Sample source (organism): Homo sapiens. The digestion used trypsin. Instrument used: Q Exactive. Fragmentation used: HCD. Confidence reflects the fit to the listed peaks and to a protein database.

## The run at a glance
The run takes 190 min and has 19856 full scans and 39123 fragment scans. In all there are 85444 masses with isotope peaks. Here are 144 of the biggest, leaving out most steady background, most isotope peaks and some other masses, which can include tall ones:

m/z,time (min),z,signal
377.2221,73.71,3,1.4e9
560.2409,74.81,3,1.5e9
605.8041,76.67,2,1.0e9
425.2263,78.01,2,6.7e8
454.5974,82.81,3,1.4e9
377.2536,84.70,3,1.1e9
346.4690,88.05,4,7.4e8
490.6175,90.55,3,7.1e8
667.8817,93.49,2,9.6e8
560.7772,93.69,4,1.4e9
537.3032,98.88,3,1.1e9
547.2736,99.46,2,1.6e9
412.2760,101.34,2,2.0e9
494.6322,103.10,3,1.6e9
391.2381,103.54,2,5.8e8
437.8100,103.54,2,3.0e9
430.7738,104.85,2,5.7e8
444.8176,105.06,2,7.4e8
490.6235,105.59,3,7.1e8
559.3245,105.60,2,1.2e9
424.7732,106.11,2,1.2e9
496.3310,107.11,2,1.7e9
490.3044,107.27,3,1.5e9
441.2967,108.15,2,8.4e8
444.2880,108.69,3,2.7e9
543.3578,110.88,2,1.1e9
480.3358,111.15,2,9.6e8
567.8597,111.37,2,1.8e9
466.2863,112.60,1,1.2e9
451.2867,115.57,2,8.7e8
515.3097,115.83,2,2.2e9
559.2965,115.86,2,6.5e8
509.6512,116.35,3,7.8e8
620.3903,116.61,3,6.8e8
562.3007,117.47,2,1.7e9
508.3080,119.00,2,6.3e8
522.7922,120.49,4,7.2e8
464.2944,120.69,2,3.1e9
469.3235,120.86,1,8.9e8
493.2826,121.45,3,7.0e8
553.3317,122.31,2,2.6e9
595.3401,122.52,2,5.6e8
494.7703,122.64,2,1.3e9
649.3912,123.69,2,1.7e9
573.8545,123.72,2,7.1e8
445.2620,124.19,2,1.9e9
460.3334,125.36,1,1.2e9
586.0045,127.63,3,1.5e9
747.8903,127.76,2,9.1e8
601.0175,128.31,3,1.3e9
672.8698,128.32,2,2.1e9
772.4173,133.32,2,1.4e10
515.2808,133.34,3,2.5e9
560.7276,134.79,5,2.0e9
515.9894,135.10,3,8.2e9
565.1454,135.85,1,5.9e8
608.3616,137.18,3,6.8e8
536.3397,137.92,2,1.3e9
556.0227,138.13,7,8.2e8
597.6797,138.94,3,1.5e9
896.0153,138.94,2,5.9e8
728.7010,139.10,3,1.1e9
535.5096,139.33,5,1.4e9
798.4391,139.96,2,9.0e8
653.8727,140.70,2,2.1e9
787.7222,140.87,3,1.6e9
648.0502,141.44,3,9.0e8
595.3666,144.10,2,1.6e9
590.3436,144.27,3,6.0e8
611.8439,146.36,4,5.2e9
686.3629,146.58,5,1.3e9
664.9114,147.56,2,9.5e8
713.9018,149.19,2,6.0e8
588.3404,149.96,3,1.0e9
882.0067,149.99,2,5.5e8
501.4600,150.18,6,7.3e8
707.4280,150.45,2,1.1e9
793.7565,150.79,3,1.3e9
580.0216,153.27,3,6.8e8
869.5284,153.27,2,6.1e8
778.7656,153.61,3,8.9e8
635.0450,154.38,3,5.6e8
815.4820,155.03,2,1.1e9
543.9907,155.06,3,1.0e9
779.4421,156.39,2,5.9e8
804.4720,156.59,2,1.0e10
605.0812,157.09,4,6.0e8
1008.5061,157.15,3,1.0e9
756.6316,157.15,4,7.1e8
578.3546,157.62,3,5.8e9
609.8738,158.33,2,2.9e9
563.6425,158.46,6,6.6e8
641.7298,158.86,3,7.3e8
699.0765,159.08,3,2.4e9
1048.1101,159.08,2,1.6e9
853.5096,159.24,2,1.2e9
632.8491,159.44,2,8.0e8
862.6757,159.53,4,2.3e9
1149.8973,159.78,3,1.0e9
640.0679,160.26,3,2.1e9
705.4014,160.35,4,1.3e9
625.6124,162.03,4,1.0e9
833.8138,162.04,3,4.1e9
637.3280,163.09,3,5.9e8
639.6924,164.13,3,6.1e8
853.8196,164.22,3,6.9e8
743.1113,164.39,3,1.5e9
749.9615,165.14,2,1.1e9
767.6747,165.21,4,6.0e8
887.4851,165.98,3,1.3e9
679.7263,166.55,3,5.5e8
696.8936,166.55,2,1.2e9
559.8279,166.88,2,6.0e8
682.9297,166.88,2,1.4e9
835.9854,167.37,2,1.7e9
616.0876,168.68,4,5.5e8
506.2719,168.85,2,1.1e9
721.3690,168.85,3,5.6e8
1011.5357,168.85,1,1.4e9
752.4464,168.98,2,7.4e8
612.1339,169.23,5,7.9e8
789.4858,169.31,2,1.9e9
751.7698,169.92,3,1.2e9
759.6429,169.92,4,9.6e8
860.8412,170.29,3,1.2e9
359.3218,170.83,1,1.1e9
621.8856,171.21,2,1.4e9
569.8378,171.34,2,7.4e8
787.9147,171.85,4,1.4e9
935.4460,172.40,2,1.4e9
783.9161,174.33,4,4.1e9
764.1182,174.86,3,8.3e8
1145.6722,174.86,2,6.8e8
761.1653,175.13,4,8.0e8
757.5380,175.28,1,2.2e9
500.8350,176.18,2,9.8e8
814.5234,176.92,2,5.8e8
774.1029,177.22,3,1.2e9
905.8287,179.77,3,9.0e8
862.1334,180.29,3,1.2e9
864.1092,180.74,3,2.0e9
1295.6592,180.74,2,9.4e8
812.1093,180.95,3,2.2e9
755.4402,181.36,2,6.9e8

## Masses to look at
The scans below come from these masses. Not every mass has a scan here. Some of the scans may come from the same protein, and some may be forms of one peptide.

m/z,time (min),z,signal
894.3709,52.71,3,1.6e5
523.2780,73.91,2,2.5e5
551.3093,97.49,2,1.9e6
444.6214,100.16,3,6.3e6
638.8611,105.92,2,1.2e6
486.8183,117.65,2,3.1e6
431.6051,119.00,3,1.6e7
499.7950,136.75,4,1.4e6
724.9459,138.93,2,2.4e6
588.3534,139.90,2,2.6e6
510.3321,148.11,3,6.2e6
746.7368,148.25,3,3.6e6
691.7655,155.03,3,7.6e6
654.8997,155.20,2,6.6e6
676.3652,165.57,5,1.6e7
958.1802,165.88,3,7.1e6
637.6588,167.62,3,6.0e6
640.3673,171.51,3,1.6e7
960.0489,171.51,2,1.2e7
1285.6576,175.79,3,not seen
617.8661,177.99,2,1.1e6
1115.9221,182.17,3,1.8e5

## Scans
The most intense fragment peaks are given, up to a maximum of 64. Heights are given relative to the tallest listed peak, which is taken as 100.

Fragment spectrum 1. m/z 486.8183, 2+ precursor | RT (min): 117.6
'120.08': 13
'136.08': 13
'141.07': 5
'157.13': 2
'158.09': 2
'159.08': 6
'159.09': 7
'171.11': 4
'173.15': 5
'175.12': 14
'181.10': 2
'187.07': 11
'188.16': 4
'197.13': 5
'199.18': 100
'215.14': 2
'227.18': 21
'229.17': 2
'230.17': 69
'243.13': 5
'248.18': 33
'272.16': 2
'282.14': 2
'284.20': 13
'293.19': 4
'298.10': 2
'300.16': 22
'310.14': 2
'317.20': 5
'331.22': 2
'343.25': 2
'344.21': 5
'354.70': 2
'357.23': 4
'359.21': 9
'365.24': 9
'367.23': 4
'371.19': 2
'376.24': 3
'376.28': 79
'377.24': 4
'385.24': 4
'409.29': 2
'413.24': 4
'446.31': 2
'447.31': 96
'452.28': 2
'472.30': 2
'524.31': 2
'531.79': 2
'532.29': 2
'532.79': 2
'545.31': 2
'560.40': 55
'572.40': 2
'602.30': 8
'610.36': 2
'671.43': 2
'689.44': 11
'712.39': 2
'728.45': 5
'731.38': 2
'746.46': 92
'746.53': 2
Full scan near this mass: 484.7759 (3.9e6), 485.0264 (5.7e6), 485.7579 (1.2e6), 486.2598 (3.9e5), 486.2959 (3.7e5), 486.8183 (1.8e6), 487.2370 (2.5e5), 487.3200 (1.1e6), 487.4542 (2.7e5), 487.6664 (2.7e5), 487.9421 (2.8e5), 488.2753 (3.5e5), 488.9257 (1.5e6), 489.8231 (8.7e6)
Peak labels:
ion	m/z
y1 +K(tmt)	376.28
y2 +A	447.31
y3 +L	560.40
y4 +E	689.44
y5 +G	746.46
b2 +LI	227.18
b3 +G	284.20
b4 +E	413.24
y4-H2O	671.43
y5-H2O	728.45
a2	199.18
a4	385.24
GE-CO internal	159.08
IG internal	171.11
GE internal	187.07
EL-CO internal	215.14
EL internal	243.13
IGE-H2O internal	282.14
IGE internal	300.16
GELA internal	371.19
cleaved tag	230.17
Candidate: LIGELAK(tmt) (prob. 0.95)
From: Protein S100-A13 (S100A13, Q99584)

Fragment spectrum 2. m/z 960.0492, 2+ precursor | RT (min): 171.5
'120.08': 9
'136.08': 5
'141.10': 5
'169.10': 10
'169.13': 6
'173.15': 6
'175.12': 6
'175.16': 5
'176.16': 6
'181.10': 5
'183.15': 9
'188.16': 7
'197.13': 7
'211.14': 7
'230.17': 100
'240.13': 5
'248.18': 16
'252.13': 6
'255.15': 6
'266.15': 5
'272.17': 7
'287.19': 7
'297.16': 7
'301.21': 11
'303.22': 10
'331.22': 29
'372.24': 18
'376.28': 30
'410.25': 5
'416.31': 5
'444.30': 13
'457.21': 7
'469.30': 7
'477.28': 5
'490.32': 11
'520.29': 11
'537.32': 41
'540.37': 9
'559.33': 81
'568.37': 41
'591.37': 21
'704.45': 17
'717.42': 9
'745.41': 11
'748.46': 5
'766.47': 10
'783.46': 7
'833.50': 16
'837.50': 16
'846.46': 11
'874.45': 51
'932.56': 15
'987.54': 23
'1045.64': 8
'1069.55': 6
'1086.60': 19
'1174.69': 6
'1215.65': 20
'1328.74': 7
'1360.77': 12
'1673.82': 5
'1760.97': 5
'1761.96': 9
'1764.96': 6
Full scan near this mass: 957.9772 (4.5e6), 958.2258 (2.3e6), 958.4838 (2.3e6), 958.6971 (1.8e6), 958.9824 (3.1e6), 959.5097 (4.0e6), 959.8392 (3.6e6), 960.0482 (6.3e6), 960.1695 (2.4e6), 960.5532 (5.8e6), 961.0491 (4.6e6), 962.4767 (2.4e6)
Peak labels:
ion	m/z
y1 +K(tmt)	376.28
y2 +N	490.32
y3 +T	591.37
y4 +L	704.45
y5 +E	833.50
y6 +V	932.56
y7 +I	1045.64
y8 +E	1174.69
y9 +W	1360.77
b1 +(tmt)-T	331.22
b2 +L	444.30
b3 +D	559.33
b4 +W	745.41
b5 +E	874.45
b6 +I	987.54
b7 +V	1086.60
b8 +E	1215.65
b9 +L	1328.74
a1	303.22
a2	416.31
a4	717.42
a5	846.46
cleaved tag	230.17
Candidate: (tmt)-TLDWEIVELTNK(tmt) (prob. 0.99)
From: Tight junction-associated protein 1 (TJAP1, Q5JTD0)

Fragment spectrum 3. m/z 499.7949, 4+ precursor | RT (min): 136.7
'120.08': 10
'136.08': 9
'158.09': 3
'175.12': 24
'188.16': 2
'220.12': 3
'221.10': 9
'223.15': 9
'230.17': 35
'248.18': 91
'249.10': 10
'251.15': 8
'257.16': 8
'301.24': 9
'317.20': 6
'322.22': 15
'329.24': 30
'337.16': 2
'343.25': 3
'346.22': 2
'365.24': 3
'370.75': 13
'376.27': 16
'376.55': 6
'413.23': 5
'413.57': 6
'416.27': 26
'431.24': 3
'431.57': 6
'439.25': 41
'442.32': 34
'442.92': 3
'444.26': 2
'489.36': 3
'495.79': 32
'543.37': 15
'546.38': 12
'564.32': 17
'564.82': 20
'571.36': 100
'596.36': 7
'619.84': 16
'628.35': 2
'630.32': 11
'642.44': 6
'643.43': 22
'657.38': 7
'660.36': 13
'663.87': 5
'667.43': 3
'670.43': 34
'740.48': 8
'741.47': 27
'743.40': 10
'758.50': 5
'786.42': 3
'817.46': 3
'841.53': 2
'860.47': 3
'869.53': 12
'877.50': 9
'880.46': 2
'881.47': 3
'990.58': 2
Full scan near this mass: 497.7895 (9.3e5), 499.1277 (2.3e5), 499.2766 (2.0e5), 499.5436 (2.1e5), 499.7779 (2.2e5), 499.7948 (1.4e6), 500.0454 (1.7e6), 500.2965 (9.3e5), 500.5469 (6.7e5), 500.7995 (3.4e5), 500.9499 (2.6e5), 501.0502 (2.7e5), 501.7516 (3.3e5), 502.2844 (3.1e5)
Peak labels: nothing assigned
Candidate: unassigned

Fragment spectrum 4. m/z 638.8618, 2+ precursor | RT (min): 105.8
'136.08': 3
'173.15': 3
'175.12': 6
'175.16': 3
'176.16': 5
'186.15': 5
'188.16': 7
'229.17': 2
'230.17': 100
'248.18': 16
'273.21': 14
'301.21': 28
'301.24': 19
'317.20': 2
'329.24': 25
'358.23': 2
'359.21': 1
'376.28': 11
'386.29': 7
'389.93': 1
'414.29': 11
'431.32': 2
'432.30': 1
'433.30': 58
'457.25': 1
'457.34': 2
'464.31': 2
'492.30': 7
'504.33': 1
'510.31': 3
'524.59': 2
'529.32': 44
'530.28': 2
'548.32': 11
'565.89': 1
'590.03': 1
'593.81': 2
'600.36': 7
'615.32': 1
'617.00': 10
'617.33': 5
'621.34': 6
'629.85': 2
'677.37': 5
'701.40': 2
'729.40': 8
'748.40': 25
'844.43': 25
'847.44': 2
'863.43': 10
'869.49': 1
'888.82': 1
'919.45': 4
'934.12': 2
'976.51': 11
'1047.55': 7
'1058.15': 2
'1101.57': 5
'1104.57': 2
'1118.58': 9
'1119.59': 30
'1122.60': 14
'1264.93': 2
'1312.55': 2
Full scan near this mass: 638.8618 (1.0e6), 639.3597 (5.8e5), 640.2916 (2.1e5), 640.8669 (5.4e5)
Peak labels:
ion	m/z
y1 +K(tmt)	376.28
y2 +G	433.30
y3 +D	548.32
y4 +E	677.37
y5 +A	748.40
y6 +D	863.43
y7 +L	976.51
b1 +(tmt)-A	301.21
b2 +L	414.29
b3 +D	529.32
b4 +A	600.36
b5 +E	729.40
b6 +D	844.43
a1	273.21
a2	386.29
a5	701.40
p-H2O 2+	629.85
cleaved tag	230.17
Candidate: (tmt)-ALDAEDGK(tmt) (prob. 0.99)
From: USP6 N-terminal-like protein (USP6NL, Q92738)

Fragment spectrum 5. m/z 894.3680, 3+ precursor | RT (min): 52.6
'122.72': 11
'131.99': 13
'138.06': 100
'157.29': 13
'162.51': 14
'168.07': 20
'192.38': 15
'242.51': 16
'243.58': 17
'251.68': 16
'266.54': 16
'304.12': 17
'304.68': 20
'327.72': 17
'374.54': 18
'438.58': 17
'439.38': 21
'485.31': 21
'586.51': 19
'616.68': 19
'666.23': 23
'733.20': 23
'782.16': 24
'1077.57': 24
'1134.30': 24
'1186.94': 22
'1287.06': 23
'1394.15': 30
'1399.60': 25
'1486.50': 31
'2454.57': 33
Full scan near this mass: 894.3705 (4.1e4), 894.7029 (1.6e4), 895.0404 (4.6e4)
Peak labels: nothing assigned
Candidate: unassigned

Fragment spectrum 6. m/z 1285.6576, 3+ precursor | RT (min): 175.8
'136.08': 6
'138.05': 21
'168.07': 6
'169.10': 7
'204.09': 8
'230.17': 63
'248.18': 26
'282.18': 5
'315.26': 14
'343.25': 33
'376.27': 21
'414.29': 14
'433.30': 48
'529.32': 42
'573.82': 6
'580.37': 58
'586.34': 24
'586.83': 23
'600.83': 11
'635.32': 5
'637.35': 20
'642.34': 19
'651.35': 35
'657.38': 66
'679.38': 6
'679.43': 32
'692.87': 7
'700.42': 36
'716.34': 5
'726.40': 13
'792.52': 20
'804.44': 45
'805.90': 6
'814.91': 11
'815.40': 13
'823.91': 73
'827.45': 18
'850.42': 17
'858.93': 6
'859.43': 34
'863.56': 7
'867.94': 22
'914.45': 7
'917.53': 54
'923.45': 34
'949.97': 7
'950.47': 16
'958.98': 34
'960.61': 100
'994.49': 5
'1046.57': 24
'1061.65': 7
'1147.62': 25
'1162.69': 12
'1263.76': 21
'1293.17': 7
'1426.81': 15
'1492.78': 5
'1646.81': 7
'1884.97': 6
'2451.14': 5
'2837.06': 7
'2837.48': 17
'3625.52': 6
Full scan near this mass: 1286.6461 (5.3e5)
Peak labels:
ion	m/z
y1 +K(tmt)	376.27
y2 +G	433.30
y3 +F	580.37
y4 +V	679.43
y5 +L	792.52
y6 +A	863.56
y7 +P	960.61
y8 +T	1061.65
y9 +T	1162.69
y10 +T	1263.76
y11 +Y	1426.81
b1 +(tmt)-I	343.25
b3 +NE	586.34
b4 +A	657.38
b5 +F	804.44
b6 +I	917.53
b7 +E	1046.57
b13-CH4SO	1646.81
a1	315.26
PA internal	169.10
PAL internal	282.18
immonium Y	136.08
cleaved tag	230.17
Candidate: (tmt)-INEAFIEM(ox)ATTEDAQAAVDYYTTTPALVFGK(tmt) (prob. 0.99)
From: Matrin-3 (MATR3, P43243)

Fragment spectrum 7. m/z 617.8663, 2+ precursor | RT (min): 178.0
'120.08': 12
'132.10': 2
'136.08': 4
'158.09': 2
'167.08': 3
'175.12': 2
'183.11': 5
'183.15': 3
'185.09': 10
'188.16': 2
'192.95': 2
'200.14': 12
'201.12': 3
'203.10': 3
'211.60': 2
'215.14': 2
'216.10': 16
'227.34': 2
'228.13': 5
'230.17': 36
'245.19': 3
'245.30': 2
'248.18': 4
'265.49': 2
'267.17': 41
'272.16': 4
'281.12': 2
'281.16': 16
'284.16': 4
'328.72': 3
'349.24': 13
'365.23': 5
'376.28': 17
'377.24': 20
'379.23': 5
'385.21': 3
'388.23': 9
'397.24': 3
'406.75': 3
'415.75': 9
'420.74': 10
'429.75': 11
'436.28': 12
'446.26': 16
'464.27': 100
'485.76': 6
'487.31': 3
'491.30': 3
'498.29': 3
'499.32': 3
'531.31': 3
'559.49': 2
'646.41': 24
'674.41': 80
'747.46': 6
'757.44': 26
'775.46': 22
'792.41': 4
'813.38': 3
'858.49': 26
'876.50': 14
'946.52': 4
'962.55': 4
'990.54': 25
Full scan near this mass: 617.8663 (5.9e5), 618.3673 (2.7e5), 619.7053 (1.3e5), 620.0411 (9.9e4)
Peak labels:
ion	m/z
y1 +I	132.10
y2 +L	245.19
y8	858.49
b1 +(tmt)-F	377.24
b2 +S	464.27
b4 +PL	674.41
b5 +T	775.46
b6 +T	876.50
b7 +N	990.54
b2-H2O	446.26
b5-H2O	757.44
a1	349.24
a2	436.28
a4	646.41
a5	747.46
a7	962.55
SP-H2O internal	167.08
SP internal	185.09
NL-CO internal	200.14
TT internal	203.10
LT internal	215.14
TN internal	216.10
NL internal	228.13
immonium F	120.08
cleaved tag	230.17
Candidate: (tmt)-FSPLTTNLI (prob. 0.99)
From: ATP synthase peripheral stalk subunit OSCP, mitochondrial (ATP5PO, P48047)

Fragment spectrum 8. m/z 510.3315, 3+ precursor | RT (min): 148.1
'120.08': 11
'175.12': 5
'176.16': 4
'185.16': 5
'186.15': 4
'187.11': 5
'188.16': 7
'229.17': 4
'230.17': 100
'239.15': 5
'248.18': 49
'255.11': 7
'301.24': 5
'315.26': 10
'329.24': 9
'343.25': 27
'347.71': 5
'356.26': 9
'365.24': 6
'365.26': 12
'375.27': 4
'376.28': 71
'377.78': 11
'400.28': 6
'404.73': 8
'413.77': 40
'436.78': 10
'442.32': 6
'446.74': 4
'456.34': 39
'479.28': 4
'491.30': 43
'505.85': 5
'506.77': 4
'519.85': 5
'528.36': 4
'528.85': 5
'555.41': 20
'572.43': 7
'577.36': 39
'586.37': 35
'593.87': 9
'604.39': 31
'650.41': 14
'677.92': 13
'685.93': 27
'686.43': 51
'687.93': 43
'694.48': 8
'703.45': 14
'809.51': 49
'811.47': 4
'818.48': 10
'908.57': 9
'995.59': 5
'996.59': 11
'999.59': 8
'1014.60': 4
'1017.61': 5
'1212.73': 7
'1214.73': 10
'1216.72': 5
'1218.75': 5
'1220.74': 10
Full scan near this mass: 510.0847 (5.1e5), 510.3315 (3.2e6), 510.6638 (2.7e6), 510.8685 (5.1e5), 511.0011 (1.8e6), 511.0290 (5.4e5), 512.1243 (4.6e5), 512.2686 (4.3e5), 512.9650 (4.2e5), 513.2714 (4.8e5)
Peak labels:
ion	m/z
y1 +K(tmt)	376.28
y2 +D	491.30
y3 +L	604.39
y4 +V	703.45
y5 +D	818.48
y8 2+ +LVR	593.87
b1 +(tmt)-L	343.25
b2 +L	456.34
b3 +V	555.41
b4 2+ +R	356.26
b5 2+ +D	413.77
b7 2+ +VL	519.85
b8 2+ +D	577.36
y4-NH3	686.43
y6-NH3 2+	479.28
b4-NH3	694.48
b5-NH3	809.51
b6-NH3	908.57
a1	315.26
cleaved tag	230.17
Candidate: (tmt)-LLVRDVLDK(tmt) (prob. 0.99)
From: Interferon-induced helicase C domain-containing protein 1 (IFIH1, Q9BYX4)

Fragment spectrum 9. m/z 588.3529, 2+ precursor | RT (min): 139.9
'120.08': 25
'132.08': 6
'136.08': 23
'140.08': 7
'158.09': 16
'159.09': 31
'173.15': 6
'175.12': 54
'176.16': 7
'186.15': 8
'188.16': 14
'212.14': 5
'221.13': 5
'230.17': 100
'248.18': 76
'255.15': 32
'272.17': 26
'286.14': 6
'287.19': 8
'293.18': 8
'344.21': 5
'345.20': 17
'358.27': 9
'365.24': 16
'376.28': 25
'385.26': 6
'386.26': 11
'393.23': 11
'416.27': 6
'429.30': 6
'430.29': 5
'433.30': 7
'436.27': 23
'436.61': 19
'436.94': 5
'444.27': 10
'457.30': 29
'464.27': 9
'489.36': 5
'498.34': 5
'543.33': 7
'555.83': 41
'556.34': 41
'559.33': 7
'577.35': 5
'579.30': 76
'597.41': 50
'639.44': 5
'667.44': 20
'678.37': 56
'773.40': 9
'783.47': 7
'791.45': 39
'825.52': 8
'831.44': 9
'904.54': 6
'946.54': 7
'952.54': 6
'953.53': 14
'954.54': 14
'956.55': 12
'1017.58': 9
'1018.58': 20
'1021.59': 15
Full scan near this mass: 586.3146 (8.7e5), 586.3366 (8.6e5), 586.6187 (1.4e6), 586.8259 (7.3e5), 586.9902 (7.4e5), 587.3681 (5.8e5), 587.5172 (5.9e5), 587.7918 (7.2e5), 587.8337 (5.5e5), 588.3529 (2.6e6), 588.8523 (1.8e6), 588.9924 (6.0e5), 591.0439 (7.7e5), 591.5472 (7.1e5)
Peak labels:
ion	m/z
y1 +R	175.12
y2 +P	272.17
y3 +I	385.26
y4 +I	498.34
y5 +V	597.41
y7 +AD	783.47
b1 +(tmt)-Y	393.23
b2 +A	464.27
b3 +D	579.30
b4 +V	678.37
b5 +I	791.45
b6 +I	904.54
y1-NH3	158.09
y2-NH3	255.15
a1	365.24
a2	436.27
ADV internal	286.14
immonium Y	136.08
cleaved tag	230.17
Candidate: (tmt)-YADVIIPR (prob. 0.99)
From: Uridine-cytidine kinase 1 (UCK1, Q9HA47) (or a close relative)

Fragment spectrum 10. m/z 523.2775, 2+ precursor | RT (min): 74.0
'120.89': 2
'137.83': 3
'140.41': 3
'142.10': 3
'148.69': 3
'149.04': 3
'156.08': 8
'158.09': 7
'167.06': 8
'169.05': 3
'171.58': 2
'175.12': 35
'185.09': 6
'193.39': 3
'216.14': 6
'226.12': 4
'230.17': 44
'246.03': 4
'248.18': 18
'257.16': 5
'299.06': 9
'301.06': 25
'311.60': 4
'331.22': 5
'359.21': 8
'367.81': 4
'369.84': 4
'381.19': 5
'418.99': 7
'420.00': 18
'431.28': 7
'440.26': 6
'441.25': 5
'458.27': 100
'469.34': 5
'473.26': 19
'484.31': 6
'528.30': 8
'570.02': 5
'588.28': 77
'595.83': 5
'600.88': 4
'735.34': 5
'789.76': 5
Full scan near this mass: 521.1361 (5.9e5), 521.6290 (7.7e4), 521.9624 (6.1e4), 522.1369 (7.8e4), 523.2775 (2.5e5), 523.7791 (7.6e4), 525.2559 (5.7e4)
Peak labels:
ion	m/z
y1 +R	175.12
y4 +PSV	458.27
b1 +(tmt)-E	359.21
b2 +N	473.26
b3 +D	588.28
y1-NH3	158.09
y2-NH3	257.16
y4-H2O	440.26
y4-NH3	441.25
a1	331.22
PS internal	185.09
cleaved tag	230.17
Candidate: (tmt)-ENDPSVR (prob. 0.65)
From: Integrator complex subunit 4 (INTS4, Q96HW7) (or a close relative), if the peptide is right

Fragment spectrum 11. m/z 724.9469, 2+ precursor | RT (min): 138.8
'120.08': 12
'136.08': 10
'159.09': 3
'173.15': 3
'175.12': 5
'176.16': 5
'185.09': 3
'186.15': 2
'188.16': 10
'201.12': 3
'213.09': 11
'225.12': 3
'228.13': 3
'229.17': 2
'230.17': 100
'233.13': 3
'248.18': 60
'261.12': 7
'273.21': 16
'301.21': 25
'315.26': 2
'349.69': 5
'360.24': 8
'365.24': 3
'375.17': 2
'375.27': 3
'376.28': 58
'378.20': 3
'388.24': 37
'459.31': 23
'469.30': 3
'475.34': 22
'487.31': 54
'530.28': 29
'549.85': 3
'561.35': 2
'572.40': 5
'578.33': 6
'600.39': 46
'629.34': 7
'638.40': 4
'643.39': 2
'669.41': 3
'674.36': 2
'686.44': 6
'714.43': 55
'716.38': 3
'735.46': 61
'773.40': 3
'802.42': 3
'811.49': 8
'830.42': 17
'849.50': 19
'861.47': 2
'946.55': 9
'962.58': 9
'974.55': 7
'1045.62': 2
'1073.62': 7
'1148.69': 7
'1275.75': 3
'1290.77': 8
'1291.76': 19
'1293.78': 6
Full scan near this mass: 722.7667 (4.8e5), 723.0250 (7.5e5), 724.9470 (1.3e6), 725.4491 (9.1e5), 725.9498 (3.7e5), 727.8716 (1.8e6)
Peak labels:
ion	m/z
y1 +K(tmt)	376.28
y2 +V	475.34
y4 +PY	735.46
y5 +N	849.50
y6 +L	962.58
y8 +SV	1148.69
b1 +(tmt)-A	301.21
b2 +S	388.24
b3 +V	487.31
b4 +L	600.39
b5 +N	714.43
b6 +P	811.49
b7 +Y	974.55
b8 +V	1073.62
b3-H2O	469.30
a1	273.21
a2	360.24
a3	459.31
a4	572.40
a5	686.44
a7	946.55
a8	1045.62
LN internal	228.13
PY-CO internal	233.13
PY internal	261.12
NPY internal	375.17
immonium Y	136.08
cleaved tag	230.17
Candidate: (tmt)-ASVLNPYVK(tmt) (prob. 0.99)
From: ATP synthase peripheral stalk subunit OSCP, mitochondrial (ATP5PO, P48047)

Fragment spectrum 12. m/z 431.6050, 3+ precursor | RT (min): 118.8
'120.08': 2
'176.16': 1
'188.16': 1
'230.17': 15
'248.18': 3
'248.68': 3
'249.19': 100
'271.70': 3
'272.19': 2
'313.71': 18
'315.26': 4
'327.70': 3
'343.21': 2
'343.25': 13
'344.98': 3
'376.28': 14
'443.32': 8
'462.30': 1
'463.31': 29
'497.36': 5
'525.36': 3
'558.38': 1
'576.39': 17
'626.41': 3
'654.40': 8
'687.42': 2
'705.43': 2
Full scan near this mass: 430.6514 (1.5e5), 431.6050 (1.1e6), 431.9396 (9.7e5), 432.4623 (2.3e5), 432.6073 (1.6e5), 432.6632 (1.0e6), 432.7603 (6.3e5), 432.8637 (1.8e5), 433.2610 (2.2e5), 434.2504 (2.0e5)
Peak labels: nothing assigned
Candidate: none found

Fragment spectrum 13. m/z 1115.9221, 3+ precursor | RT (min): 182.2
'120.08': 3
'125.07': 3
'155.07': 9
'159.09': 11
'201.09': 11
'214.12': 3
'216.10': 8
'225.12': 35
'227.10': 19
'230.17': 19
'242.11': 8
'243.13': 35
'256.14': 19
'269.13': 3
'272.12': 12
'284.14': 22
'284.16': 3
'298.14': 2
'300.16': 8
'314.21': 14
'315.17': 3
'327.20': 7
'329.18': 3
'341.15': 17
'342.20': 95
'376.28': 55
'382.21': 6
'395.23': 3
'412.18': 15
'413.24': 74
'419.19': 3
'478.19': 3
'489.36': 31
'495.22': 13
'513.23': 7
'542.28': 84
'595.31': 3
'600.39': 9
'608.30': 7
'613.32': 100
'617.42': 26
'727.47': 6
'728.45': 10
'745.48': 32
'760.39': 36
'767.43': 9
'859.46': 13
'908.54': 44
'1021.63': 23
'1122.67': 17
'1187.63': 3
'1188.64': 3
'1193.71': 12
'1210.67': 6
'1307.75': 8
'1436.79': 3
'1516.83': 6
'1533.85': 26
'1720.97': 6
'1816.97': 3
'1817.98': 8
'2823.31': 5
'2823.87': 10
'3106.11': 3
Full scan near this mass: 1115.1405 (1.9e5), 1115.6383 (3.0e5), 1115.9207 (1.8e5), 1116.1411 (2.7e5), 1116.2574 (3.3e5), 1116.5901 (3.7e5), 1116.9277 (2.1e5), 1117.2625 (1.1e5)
Peak labels:
ion	m/z
y1 +K(tmt)	376.28
y2 +L	489.36
y3 +Q	617.42
y4 +Q	745.48
y5 +Y	908.54
y6 +L	1021.63
y7 +T	1122.67
y8 +A	1193.71
y9 +N	1307.75
y10 +E	1436.79
y11 +P	1533.85
y11 2+	767.43
y13 +PW	1816.97
b2 +(ac)-SL	243.13
b3 +V	342.20
b4 +A	413.24
b5 +E	542.28
b6 +A	613.32
b7 +F	760.39
b8 +V	859.46
b11 +SQI	1187.63
y3-NH3	600.39
y4-H2O	727.47
y4-NH3	728.45
y11-NH3	1516.83
b2-H2O	225.12
b4-H2O	395.23
b6-H2O	595.31
a3	314.21
AE internal	201.09
AAA internal	214.12
SQ internal	216.10
EP internal	227.10
PW-CO internal	256.14
AEA internal	272.12
PW internal	284.14
AEP internal	298.14
VAE internal	300.16
VSQ internal	315.17
IAAA internal	327.20
SQI internal	329.18
PEN internal	341.15
PENA internal	412.18
AEAF internal	419.19
PENAT internal	513.23
immonium F	120.08
immonium W	159.09
cleaved tag	230.17
b11 13C	1188.64
Candidate: (ac)-SLVAEAFVSQIAAAEPWPENATLYQQLK(tmt) (prob. 0.99)
From: Metaxin-2 (MTX2, O75431)

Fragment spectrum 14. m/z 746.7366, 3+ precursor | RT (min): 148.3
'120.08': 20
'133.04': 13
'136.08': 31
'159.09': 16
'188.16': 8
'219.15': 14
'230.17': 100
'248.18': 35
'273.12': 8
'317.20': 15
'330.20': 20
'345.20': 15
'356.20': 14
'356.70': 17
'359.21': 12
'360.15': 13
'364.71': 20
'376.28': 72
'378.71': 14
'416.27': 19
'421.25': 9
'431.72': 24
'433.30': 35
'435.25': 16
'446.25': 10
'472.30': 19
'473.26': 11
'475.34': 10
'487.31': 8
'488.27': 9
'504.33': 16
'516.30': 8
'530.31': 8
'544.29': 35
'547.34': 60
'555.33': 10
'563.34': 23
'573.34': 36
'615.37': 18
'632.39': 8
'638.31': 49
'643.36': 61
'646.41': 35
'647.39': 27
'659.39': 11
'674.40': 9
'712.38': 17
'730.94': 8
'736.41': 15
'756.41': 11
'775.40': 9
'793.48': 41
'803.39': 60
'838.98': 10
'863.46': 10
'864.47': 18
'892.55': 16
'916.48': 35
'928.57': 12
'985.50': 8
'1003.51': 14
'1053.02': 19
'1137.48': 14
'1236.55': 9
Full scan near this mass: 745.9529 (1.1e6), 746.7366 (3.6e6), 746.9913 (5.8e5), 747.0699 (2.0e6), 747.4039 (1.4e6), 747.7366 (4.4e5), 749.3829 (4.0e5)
Peak labels:
ion	m/z
y1 +K(tmt)	376.28
y2 +G	433.30
y3 +N	547.34
y4 +V	646.41
y5 +F	793.48
y6 +V	892.55
b1 +(tmt)-D	345.20
b2 +Q	473.26
b3 +A	544.29
b4 +V	643.36
b5 +C(cam)	803.39
b6 +I	916.48
b7 +S	1003.51
y2-NH3	416.27
y3-NH3	530.31
b7-H2O	985.50
a1	317.20
a3	516.30
a4	615.37
a5	775.40
TNG internal	273.12
STNG internal	360.15
immonium F	120.08
immonium C(cam)	133.04
cleaved tag	230.17
Candidate: (tmt)-DQAVC(cam)ISTNGAVFVNGK(tmt) (prob. 0.99)
From: Cytokine receptor-like factor 3 (CRLF3, Q8IUI8)

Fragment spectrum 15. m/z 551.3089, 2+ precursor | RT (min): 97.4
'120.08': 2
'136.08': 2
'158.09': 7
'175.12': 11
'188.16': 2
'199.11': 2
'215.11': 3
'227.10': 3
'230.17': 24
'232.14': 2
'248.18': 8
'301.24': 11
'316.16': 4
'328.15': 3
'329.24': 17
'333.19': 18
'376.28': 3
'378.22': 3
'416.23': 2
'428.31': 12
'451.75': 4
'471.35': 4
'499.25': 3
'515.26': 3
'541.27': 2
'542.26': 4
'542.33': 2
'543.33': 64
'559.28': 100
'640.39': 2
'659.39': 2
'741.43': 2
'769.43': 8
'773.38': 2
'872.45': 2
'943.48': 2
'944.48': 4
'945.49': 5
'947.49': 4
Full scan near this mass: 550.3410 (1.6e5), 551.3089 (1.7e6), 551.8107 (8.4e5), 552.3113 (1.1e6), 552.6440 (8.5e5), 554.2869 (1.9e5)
Peak labels:
ion	m/z
y1 +R	175.12
y2 +G	232.14
y3 +T	333.19
y5 +PE	559.28
y7 +VD	773.38
b1 +(tmt)-V	329.24
b2 +V	428.31
b3 +D	543.33
b4 +P	640.39
b5 +E	769.43
y1-NH3	158.09
y2-NH3	215.11
y3-NH3	316.16
y5-H2O	541.27
y5-NH3	542.26
a1	301.24
a5	741.43
PE-CO internal	199.11
PE internal	227.10
PET internal	328.15
cleaved tag	230.17
Candidate: (tmt)-VVDPETGR (prob. 0.99)
From: ADP-ribosylation factor-like protein 6-interacting protein 4 (ARL6IP4, Q66PJ3)

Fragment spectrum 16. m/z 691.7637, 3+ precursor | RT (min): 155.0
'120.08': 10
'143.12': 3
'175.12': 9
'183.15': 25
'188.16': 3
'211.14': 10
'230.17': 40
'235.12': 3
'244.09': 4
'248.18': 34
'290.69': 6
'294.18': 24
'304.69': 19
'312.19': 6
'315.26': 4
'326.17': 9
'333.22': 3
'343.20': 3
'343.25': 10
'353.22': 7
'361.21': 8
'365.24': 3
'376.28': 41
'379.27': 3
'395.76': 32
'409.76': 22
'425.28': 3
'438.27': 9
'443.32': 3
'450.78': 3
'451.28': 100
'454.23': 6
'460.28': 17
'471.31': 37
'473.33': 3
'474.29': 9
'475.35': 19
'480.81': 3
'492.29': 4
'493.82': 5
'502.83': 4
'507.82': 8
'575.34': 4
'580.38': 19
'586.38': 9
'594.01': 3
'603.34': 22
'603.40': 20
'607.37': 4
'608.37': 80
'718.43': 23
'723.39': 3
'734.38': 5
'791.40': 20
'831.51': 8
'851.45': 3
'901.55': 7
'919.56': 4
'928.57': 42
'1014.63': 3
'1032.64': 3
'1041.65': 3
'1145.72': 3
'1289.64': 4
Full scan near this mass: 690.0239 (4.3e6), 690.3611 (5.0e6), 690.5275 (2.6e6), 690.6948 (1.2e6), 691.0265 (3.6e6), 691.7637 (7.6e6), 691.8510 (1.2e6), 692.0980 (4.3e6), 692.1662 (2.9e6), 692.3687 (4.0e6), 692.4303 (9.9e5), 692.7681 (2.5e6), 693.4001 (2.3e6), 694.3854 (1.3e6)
Peak labels:
ion	m/z
y1 +K(tmt)	376.28
y2 +V	475.35
y3 +Q	603.40
y4 +D	718.43
y5 +I	831.51
y6 +P	928.57
y7 +L	1041.65
b1 +(tmt)-L	343.25
b2 +Q	471.31
b3 +H	608.37
b3 2+	304.69
b4 2+ +P	353.22
b5 2+ +L	409.76
b6 +T	919.56
b6 2+	460.28
b7 +I	1032.64
b8 +L	1145.72
y3-NH3	586.38
b6-H2O	901.55
b6-H2O 2+	451.28
b7-H2O	1014.63
b7-H2O 2+	507.82
a1	315.26
a2	443.32
a3	580.38
PL-CO internal	183.15
PL internal	211.14
HP internal	235.12
DQ internal	244.09
PLT-H2O internal	294.18
PLT internal	312.19
PID internal	326.17
PLTI internal	425.28
PIDQ internal	454.23
cleaved tag	230.17
Candidate: (tmt)-LQHPLTILPIDQVK(tmt) (prob. 0.99)
From: Protein sprouty homolog 4 (SPRY4, Q9C004)

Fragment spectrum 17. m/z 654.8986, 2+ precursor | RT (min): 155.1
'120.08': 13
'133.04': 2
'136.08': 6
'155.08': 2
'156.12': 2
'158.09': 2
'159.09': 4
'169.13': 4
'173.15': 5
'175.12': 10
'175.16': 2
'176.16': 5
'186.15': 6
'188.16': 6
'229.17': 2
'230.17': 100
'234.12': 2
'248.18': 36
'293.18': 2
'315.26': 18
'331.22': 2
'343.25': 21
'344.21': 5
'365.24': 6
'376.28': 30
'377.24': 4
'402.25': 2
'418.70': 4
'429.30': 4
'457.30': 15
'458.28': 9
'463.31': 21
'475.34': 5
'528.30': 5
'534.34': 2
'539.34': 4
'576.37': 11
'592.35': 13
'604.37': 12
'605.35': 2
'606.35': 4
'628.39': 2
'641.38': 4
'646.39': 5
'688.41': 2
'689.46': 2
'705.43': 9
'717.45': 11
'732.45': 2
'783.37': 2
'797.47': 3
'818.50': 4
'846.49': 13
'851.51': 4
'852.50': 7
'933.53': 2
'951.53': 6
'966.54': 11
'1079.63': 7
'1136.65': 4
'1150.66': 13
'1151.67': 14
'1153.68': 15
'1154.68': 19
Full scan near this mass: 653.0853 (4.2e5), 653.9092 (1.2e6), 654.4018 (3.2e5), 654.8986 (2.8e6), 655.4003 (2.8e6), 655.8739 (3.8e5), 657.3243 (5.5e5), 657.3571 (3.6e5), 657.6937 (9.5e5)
Peak labels:
ion	m/z
y1 +K(tmt)	376.28
y2 +S	463.31
y3 +E	592.35
y4 +L	705.43
y5 +F	852.50
y6 +N	966.54
b1 +(tmt)-L	343.25
b2 +N	457.30
b3 +F	604.37
b4 +L	717.45
b5 +E	846.49
b6 +S	933.53
y4-NH3	688.41
y4-H2O 2+	344.21
a1	315.26
a2	429.30
a3	576.37
a4	689.46
a5	818.50
p-NH3 2+	646.39
immonium F	120.08
cleaved tag	230.17
Candidate: (tmt)-LNFLESK(tmt) (prob. 0.99)
From: AMP deaminase 3 (AMPD3, Q01432)

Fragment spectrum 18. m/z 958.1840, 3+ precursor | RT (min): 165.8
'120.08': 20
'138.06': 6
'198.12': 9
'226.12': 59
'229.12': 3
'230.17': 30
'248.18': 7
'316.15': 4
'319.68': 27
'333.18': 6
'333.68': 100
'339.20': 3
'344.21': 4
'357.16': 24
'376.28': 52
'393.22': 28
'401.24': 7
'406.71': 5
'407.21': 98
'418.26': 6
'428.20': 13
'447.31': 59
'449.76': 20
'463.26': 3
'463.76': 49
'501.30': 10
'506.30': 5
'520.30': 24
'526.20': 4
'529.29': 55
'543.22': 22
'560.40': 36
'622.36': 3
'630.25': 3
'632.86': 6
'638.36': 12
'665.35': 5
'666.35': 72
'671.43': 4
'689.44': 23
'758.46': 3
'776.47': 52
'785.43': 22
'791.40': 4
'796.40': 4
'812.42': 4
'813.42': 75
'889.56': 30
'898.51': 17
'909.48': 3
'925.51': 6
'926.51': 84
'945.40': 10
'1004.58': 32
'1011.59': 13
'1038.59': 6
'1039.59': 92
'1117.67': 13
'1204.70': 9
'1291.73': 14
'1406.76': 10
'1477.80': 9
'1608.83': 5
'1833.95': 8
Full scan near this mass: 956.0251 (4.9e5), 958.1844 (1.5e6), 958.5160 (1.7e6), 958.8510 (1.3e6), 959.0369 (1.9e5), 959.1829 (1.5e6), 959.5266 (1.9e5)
Peak labels:
ion	m/z
y1 +K(tmt)	376.28
y2 +A	447.31
y3 +L	560.40
y4 +E	689.44
y5 +S	776.47
y6 +L	889.56
y7 +D	1004.58
y8 +L	1117.67
y9 +S	1204.70
y10 +S	1291.73
y11 +D	1406.76
y12 +A	1477.80
y13 +M	1608.83
y15 +PQ	1833.95
b1 +(tmt)-N	344.21
b2 +G	401.24
b3 +Q	529.29
b4 +H	666.35
b4 2+	333.68
b5 +F	813.42
b5 2+	407.21
b6 +I	926.51
b6 2+	463.76
b7 +I	1039.59
b7 2+	520.30
b9 2+ +PQ	632.86
b12 2+ +MAD	791.40
y4-H2O	671.43
y5-H2O	758.46
b5-NH3	796.40
b6-NH3	909.48
a3	501.30
a4	638.36
a5	785.43
a6	898.51
a7	1011.59
PQ-CO internal	198.12
PQ internal	226.12
LD internal	229.12
SLD internal	316.15
IPQ internal	339.20
PQM internal	357.16
PQMA internal	428.20
PQMAD internal	543.22
PQMADS internal	630.25
immonium F	120.08
cleaved tag	230.17
Candidate: (tmt)-NGQHFIIPQMADSSLDLSELAK(tmt) (prob. 0.99)
From: ARF GTPase-activating protein GIT2 (GIT2, Q14161)

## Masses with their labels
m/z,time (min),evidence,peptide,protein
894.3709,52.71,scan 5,unknown,-
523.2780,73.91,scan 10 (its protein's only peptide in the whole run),(tmt)-ENDPSVR (uncertain),"INTS4 (or a close relative), if the peptide is right (rests on one peptide)"
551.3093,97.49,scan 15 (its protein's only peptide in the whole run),(tmt)-VVDPETGR,ARL6IP4 (rests on one peptide)
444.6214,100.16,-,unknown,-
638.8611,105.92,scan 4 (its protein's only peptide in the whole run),(tmt)-ALDAEDGK(tmt),USP6NL (rests on one peptide)
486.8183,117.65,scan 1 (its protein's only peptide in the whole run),LIGELAK(tmt),S100A13 (rests on one peptide)
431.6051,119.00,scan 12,unknown,-
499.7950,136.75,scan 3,unknown,-
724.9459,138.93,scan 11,(tmt)-ASVLNPYVK(tmt),ATP5PO
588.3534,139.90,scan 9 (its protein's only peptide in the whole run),(tmt)-YADVIIPR,UCK1 (or a close relative) (rests on one peptide)
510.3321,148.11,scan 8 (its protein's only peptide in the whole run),(tmt)-LLVRDVLDK(tmt),IFIH1 (rests on one peptide)
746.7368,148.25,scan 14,(tmt)-DQAVC(cam)ISTNGAVFVNGK(tmt),CRLF3
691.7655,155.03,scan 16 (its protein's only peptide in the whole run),(tmt)-LQHPLTILPIDQVK(tmt),SPRY4 (rests on one peptide)
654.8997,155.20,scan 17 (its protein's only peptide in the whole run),(tmt)-LNFLESK(tmt),AMPD3 (rests on one peptide)
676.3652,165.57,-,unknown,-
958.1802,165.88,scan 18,(tmt)-NGQHFIIPQMADSSLDLSELAK(tmt),GIT2
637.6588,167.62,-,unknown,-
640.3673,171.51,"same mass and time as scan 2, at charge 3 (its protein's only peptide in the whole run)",(tmt)-TLDWEIVELTNK(tmt),TJAP1 (rests on one peptide)
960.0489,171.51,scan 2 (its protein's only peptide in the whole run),(tmt)-TLDWEIVELTNK(tmt),TJAP1 (rests on one peptide)
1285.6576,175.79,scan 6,(tmt)-INEAFIEM(ox)ATTEDAQAAVDYYTTTPALVFGK(tmt),MATR3
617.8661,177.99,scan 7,(tmt)-FSPLTTNLI,ATP5PO
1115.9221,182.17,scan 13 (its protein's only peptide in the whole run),(ac)-SLVAEAFVSQIAAAEPWPENATLYQQLK(tmt),MTX2 (rests on one peptide)

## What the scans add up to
- Scans 7 and 11: 2 peptides of ATP synthase peripheral stalk subunit OSCP, mitochondrial (ATP5PO, P48047). These scans cover residues 76-84 and 101-109 of its 213 residues.